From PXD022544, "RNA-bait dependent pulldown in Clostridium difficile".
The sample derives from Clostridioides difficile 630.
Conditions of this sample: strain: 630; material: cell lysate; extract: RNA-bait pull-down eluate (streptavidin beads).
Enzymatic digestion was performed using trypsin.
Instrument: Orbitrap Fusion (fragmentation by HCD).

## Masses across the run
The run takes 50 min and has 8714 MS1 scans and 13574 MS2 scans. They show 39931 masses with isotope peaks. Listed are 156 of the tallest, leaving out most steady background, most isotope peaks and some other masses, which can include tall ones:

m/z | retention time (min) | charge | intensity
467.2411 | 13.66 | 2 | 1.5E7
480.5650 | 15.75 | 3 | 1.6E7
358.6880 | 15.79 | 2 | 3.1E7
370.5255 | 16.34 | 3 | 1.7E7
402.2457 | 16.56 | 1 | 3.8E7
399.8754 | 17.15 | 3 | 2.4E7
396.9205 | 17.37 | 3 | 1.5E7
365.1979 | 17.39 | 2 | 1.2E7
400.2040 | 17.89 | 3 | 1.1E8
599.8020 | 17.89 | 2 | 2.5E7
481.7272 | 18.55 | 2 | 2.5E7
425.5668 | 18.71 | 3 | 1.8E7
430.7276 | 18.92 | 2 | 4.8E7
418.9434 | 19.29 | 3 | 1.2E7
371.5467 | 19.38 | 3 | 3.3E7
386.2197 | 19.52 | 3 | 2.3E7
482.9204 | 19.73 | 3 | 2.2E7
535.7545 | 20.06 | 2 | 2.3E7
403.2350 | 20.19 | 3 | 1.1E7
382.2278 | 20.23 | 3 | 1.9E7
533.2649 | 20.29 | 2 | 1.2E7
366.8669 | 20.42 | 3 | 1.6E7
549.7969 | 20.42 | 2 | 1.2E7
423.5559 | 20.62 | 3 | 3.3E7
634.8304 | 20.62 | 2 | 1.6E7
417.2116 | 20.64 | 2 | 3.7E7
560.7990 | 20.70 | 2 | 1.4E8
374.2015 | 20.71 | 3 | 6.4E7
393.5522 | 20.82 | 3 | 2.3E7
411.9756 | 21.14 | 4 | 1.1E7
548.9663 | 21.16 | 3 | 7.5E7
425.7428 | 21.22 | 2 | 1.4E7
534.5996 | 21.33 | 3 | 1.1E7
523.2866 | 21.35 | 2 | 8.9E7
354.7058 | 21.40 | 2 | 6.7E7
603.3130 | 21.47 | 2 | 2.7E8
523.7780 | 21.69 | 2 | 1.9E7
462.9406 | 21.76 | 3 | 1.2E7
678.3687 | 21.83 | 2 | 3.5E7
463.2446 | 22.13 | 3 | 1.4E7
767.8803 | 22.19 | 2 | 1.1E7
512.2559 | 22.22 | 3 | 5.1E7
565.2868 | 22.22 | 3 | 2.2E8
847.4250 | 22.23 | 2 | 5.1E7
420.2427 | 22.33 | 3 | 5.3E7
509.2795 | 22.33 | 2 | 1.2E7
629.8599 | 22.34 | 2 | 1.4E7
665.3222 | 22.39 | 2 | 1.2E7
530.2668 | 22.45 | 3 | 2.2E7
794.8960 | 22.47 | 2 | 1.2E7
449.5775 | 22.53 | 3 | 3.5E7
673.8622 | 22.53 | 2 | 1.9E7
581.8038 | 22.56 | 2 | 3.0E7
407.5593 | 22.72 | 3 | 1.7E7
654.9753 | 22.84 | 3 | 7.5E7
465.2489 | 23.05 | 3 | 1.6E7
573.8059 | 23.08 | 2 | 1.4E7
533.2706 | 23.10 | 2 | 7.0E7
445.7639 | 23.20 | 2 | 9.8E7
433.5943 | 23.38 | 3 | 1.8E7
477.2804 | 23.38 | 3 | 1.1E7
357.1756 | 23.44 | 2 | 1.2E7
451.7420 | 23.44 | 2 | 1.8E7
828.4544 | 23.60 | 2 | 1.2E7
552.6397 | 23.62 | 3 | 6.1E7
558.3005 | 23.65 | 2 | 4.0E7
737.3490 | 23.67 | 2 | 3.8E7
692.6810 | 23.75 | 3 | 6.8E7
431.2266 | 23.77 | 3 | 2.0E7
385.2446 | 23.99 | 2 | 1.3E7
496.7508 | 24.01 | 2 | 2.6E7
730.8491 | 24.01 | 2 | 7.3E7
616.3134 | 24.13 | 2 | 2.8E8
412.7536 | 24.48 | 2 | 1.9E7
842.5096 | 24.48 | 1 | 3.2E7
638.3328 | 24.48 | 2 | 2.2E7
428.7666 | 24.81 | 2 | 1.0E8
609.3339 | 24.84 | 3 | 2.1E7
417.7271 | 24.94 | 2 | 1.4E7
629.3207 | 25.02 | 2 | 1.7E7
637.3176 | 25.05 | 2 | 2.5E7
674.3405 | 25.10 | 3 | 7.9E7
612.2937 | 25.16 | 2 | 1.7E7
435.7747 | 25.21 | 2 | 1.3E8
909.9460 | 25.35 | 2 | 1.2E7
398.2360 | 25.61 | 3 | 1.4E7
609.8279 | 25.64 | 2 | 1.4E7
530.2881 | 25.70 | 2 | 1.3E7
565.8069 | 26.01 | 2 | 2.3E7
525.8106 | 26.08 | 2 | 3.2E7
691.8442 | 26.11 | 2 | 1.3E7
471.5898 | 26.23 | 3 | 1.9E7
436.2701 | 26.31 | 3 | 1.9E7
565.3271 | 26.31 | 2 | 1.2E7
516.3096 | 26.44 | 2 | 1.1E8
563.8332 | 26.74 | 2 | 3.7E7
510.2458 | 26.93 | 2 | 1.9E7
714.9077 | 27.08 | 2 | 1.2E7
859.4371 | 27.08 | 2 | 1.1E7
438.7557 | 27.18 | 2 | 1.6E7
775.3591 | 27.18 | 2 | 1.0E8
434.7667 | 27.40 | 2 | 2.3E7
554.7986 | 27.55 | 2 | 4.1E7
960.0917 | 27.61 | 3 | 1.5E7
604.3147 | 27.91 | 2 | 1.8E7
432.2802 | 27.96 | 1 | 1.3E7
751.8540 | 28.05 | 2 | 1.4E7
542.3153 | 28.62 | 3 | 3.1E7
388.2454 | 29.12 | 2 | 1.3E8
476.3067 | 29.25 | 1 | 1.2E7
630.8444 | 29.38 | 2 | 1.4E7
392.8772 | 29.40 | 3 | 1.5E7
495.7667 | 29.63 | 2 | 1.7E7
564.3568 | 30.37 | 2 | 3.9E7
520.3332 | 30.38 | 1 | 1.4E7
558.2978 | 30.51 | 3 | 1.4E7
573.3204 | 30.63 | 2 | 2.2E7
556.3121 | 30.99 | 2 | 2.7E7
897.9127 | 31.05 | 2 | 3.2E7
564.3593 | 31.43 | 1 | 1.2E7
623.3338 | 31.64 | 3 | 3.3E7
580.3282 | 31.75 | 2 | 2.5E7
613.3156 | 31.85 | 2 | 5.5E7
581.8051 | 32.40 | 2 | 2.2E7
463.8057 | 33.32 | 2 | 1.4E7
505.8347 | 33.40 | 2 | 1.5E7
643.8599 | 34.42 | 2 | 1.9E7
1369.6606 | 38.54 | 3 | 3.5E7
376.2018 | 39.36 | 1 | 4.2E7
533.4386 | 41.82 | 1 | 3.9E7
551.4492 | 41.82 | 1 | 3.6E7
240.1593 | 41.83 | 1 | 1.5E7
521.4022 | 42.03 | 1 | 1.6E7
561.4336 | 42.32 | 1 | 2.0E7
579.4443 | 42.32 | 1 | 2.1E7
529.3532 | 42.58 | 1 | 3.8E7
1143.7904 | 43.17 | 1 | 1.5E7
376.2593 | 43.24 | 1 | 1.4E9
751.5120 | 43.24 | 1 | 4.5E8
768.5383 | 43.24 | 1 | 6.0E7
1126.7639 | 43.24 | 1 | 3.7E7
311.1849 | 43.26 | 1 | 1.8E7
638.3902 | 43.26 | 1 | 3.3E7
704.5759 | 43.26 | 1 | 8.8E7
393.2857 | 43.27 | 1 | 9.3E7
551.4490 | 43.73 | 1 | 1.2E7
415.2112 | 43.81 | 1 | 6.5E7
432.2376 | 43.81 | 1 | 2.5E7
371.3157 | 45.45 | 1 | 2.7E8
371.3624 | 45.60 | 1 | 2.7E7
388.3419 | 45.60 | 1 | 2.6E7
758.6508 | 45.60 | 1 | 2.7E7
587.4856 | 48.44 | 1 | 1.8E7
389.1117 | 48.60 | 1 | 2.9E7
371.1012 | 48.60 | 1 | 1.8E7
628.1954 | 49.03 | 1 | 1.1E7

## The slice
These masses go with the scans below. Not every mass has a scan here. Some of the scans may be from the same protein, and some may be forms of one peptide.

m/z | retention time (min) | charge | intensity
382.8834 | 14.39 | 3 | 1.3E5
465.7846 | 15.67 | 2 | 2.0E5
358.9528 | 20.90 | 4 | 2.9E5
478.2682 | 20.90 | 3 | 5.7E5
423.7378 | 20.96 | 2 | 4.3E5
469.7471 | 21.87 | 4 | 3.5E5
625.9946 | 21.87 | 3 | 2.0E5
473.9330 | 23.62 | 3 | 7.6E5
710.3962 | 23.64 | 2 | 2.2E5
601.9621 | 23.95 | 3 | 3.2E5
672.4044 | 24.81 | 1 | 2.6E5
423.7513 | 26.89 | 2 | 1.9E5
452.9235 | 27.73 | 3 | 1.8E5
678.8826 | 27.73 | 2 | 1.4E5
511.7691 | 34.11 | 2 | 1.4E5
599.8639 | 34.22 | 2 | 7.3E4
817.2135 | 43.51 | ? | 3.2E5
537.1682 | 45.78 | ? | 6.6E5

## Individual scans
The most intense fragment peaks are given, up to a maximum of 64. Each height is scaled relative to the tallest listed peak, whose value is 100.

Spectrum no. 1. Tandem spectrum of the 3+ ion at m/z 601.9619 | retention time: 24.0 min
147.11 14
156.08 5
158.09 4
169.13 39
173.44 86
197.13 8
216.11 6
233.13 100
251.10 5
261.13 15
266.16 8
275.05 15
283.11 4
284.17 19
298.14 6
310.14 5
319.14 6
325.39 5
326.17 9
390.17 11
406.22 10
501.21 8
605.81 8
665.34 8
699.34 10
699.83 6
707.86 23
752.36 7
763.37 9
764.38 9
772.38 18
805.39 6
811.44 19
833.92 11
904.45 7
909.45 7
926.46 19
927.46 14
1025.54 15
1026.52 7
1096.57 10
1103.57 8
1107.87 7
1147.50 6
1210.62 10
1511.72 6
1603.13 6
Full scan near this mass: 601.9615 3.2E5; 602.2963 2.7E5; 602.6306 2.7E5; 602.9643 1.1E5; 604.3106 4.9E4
Leading candidate: M(+15.99)IEGFNAVDERELHK
Posterior probability: 99%
Protein: Phosphoribosylformylglycinamidine cyclo-ligase (purG, Q18CW2)
Identified fragments: 147.11: y1, 197.13: b2-CH4SO, 233.13: a2, 261.13: b2, 266.16: y2-H2O, 284.17: y2, 319.14: int GFN, 326.17: b3-CH4SO, 390.17: b3, 406.22: y6++, 605.81: y10++, 699.34: y12-NH3++, 707.86: y12++, 763.37: y13-H2O++, 772.38: y13++, 811.44: y6, 909.45: y7-NH3, 926.46: y7, 1025.54: y8, 1096.57: y9, 1210.62: y10

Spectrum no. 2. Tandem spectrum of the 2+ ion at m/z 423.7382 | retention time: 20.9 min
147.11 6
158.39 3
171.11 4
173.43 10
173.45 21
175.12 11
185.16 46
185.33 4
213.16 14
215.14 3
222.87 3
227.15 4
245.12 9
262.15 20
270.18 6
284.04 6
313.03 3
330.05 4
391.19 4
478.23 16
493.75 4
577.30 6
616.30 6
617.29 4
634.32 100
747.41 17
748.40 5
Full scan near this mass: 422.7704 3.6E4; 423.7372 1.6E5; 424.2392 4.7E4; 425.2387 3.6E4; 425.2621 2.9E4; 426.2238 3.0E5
Leading candidate: VLGVSESR
Posterior probability: 99%
Protein: RNA polymerase sigma-28factor for flagellar operon (fliA, Q18D09)
Identified fragments: 171.11: int LG, 175.12: y1, 185.16: a2, 213.16: b2, 245.12: y2-NH3, 262.15: y2, 270.18: b3, 391.19: y3, 478.23: y4, 577.30: y5, 616.30: y6-H2O, 617.29: y6-NH3, 634.32: y6, 747.41: y7

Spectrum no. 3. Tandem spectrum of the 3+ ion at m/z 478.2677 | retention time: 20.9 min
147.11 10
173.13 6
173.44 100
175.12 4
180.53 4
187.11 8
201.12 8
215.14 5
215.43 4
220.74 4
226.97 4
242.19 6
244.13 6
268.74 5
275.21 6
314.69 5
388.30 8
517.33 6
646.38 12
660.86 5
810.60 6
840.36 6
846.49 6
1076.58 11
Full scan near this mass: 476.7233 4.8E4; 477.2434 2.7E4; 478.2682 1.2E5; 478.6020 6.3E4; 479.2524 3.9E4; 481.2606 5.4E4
Leading candidate: LDKTESLEELKK
Posterior probability: 99%
Protein: Cell shape-determining protein MreC (mreC, Q18B04)
Identified fragments: 147.11: y1, 201.12: a2, 275.21: y2, 314.69: y5-H2O++, 388.30: y3, 517.33: y4, 646.38: y5, 846.49: y7, 1076.58: y9

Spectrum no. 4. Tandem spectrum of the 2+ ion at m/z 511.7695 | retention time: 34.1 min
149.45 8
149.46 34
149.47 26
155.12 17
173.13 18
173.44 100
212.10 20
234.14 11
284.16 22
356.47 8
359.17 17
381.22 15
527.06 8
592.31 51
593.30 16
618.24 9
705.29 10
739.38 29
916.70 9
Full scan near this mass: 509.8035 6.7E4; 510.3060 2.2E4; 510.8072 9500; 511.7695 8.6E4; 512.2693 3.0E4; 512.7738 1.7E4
Leading candidate: none found

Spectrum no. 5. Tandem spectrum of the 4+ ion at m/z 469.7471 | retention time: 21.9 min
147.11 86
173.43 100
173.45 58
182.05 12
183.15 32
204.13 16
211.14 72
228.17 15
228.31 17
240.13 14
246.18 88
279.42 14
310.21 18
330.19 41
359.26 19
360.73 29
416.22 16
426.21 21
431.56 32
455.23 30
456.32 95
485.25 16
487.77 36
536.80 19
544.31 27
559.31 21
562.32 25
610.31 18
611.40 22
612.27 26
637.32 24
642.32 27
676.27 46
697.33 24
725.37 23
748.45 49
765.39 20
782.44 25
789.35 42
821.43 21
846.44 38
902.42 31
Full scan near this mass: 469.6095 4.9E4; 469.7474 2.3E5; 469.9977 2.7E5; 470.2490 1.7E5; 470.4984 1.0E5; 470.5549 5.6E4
Leading candidate: M(+15.99)NREELIKENM(+15.99)PLVK
Posterior probability: 99%
Protein: RNA polymerase sigma-28factor for flagellar operon (fliA, Q18D09)
Identified fragments: 147.11: y1, 228.17: y2-H2O, 246.18: y2, 310.21: int PLV, 359.26: y3, 456.32: y4, 487.77: y8++, 544.31: y9++, 612.27: b5-CH4SO, 637.32: b10++, 676.27: b5, 782.44: y7-CH4SO, 789.35: b6, 846.44: y7

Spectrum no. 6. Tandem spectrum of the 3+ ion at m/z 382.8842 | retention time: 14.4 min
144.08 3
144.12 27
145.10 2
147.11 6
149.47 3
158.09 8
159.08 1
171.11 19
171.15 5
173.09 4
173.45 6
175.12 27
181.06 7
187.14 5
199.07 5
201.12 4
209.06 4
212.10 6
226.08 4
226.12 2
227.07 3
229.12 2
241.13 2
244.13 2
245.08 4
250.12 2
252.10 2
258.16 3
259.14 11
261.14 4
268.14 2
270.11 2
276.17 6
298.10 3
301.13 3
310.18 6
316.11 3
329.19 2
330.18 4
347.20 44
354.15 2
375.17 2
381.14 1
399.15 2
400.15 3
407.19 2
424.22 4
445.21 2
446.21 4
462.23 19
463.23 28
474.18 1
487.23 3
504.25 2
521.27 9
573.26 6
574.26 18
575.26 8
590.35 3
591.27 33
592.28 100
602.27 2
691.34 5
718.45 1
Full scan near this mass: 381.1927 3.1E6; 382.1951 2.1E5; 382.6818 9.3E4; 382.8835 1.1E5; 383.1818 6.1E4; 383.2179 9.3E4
Leading candidate: VVDDKDKSLK
Posterior probability: 90%
Protein: Cell shape-determining protein MreC (mreC, Q18B04)
Identified fragments: 147.11: y1, 171.15: a2, 590.35: y5, 718.45: y6

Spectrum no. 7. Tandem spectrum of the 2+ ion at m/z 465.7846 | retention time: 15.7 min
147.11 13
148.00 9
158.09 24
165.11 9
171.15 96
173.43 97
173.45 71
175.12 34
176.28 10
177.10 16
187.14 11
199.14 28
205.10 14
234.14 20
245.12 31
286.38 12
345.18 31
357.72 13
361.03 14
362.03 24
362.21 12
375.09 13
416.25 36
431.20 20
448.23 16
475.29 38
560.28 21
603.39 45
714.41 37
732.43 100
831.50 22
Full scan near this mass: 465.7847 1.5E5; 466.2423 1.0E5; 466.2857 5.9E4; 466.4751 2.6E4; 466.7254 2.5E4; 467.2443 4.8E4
Leading candidate: VVEKLQSK
Posterior probability: 99%
Protein: RNA polymerase sigma-28factor for flagellar operon (fliA, Q18D09)
Identified fragments: 147.11: y1, 171.15: a2, 199.14: b2, 234.14: y2, 345.18: y3-NH3, 416.25: y7++, 475.29: y4, 603.39: y5, 714.41: y6-H2O, 732.43: y6, 831.50: y7

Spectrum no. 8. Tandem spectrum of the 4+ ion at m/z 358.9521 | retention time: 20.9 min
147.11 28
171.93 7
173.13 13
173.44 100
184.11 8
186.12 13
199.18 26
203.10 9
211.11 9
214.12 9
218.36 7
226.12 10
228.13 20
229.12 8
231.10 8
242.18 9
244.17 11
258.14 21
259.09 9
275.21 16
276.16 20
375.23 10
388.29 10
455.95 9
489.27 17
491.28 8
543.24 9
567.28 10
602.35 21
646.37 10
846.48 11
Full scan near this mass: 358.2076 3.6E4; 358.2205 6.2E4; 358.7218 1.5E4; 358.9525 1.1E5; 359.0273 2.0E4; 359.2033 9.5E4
Same neutral mass as scan 3, in a different charge state and at about the same time. The peaks in common include scan 3's y1, y2, y3, y5 and y7.
Leading candidate: LDKTESLEELKK
Posterior probability: 99%
Protein: Cell shape-determining protein MreC (mreC, Q18B04)
Identified fragments: 147.11: y1, 211.11: b2-H2O, 229.12: b2, 275.21: y2, 388.29: y3, 646.37: y5, 846.48: y7

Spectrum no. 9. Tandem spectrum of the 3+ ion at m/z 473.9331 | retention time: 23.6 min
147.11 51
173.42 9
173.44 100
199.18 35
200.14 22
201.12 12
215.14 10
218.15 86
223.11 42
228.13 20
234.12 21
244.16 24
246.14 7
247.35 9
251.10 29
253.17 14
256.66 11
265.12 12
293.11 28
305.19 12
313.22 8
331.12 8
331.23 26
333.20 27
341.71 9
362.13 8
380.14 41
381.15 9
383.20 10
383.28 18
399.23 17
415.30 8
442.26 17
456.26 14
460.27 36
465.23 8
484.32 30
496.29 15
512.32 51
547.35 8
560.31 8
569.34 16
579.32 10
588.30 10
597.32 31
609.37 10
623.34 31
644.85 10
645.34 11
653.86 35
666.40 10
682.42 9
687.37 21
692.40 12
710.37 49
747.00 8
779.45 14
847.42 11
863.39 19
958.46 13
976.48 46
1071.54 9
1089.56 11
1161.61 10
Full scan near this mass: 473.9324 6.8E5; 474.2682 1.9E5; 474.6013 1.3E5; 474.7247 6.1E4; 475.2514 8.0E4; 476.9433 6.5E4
Leading candidate: LLREPTSYEIAK
Posterior probability: 99%
Protein: RNA polymerase sigma-28factor for flagellar operon (fliA, Q18D09)
Identified fragments: 147.11: y1, 199.18: a2, 200.14: y2-H2O, 201.12: y2-NH3, 218.15: y2, 223.11: int SY-CO, 251.10: int SY, 256.66: b4++, 265.12: int YE-CO, 293.11: int YE, 305.19: b5++, 313.22: y3-H2O, 331.23: y3, 362.13: int SYE-H2O, 380.14: int SYE, 383.20: int REP, 383.28: b3, 399.23: b7++, 442.26: y4-H2O, 460.27: y4, 484.32: a4, 496.29: int LREP, 512.32: b4, 588.30: y10-H2O++, 597.32: y10++, 609.37: b5, 623.34: y5, 644.85: y11-H2O++, 645.34: y11-NH3++, 653.86: y11++, 692.40: b6-H2O, 710.37: y6, 779.45: b7-H2O, 1071.54: b9-H2O, 1089.56: b9

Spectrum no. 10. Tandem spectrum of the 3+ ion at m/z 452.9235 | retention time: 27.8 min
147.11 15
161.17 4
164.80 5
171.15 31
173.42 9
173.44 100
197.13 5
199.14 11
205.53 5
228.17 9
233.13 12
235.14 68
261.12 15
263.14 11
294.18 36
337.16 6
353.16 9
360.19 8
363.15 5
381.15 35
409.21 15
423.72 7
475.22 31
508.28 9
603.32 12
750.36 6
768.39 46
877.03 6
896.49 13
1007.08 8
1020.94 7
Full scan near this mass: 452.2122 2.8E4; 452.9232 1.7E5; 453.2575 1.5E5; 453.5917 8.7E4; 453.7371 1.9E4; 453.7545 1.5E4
Leading candidate: YVVVKPYVDFK
Posterior probability: 99%
Protein: Cell shape-determining protein MreC (mreC, Q18B04)
Identified fragments: 147.11: y1, 235.14: a2, 263.14: b2, 294.18: y2, 360.19: int PYV, 409.21: y3, 475.22: int PYVD, 508.28: y4, 768.39: y6, 896.49: y7

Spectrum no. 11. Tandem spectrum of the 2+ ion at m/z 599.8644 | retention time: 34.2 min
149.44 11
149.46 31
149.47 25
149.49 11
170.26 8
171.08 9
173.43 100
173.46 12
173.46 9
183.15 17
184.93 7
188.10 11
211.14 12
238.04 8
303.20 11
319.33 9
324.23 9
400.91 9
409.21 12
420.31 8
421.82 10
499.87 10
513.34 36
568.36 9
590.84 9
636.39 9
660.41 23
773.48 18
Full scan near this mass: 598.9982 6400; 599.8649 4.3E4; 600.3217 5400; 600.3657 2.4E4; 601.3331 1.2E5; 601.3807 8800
Leading candidate: QSPILFPIVGK
Posterior probability: 90%
Protein: Glycoside hydrolase-type carbohydrate-binding protein (CD630_34400, Q180T9)
Identified fragments: 188.10: a2, 303.20: y3, 324.23: int PIL, 409.21: b4-NH3, 513.34: y5, 660.41: y6, 773.48: y7

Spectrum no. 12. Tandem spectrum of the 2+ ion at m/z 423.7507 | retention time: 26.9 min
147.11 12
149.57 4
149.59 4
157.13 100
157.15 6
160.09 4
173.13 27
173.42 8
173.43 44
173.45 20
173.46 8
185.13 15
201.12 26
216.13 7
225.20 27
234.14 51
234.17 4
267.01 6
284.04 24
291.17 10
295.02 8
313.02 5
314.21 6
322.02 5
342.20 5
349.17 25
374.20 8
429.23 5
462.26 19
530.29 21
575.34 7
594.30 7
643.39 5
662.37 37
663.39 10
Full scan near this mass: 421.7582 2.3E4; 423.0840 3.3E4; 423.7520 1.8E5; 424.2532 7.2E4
Leading candidate: AISLLDSK
Posterior probability: 65%
Lower-ranked matches: AISILDSK 30%
Leucine and isoleucine cannot be told apart here.
Protein: Cell shape-determining protein MreC (mreC, Q18B04)
Identified fragments for the first candidate: 147.11: y1, 157.13: a2, 173.13: int IS-CO, 185.13: b2, 201.12: int IS, 216.13: y2-H2O, 234.14: y2, 314.21: int ISL, 349.17: y3, 429.23: int SLLD, 462.26: y4, 575.34: y5, 662.37: y6

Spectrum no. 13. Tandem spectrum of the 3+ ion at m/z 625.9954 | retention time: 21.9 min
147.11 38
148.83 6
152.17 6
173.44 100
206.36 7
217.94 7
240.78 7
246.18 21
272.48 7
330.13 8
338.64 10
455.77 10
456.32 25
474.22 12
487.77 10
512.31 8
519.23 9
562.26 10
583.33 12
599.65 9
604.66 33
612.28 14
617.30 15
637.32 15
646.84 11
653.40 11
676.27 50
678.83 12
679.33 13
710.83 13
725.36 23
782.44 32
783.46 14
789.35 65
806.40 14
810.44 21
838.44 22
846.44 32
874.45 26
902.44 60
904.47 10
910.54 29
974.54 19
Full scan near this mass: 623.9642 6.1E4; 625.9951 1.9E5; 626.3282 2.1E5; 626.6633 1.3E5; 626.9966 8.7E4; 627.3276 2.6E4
The same neutral mass as scan 5, at another charge and at about the same time. Recurring here: scan 5's b5, b6, b10++, y1, y2, y4, y7 and y8++.
Leading candidate: M(+15.99)NREELIKENM(+15.99)PLVK
Posterior probability: 99%
Protein: RNA polymerase sigma-28factor for flagellar operon (fliA, Q18D09)
Identified fragments: 147.11: y1, 246.18: y2, 330.13: b5-NH3++, 338.64: b5++, 455.77: y8-CH4SO++, 456.32: y4, 487.77: y8++, 604.66: prec-CH4SO+++, 637.32: b10++, 653.40: y6-CH4SO, 676.27: b5, 710.83: b11++, 725.36: b6-CH4SO, 782.44: y7-CH4SO, 789.35: b6, 838.44: b7-CH4SO, 846.44: y7, 874.45: a7, 902.44: b7, 910.54: y8-CH4SO, 974.54: y8

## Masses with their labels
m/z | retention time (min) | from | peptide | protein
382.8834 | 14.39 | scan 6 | VVDDKDKSLK | mreC
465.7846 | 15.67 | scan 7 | VVEKLQSK | fliA
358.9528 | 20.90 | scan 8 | LDKTESLEELKK | mreC
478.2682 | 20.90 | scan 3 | LDKTESLEELKK | mreC
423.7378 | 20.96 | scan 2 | VLGVSESR | fliA
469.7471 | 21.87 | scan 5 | M(+15.99)NREELIKENM(+15.99)PLVK | fliA
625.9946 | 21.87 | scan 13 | M(+15.99)NREELIKENM(+15.99)PLVK | fliA
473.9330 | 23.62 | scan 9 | LLREPTSYEIAK | fliA
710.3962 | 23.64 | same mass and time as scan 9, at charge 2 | LLREPTSYEIAK | fliA
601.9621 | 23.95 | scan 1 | M(+15.99)IEGFNAVDERELHK | purG
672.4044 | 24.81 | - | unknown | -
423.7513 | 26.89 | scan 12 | AISLLDSK (I or L uncertain) | mreC
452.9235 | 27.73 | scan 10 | YVVVKPYVDFK | mreC
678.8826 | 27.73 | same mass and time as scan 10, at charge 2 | YVVVKPYVDFK | mreC
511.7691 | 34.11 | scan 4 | unknown | -
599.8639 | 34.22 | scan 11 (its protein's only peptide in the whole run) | QSPILFPIVGK | Glycoside hydrolase-type carbohydrate-binding protein (Q180T9) (rests on one peptide)
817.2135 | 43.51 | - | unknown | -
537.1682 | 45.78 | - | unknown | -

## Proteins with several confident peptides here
- Scans 2, 5, 7, 9 and 13: 4 peptides of RNA polymerase sigma-28factor for flagellar operon (fliA, Q18D09). These scans cover residues 1-15, 92-111 and 203-210 of its 233 residues.
- Scans 3, 6, 8, 10 and 12: 4 peptides of Cell shape-determining protein MreC (mreC, Q18B04). These scans cover residues 109-120, 186-193 and 265-285 of its 299 residues.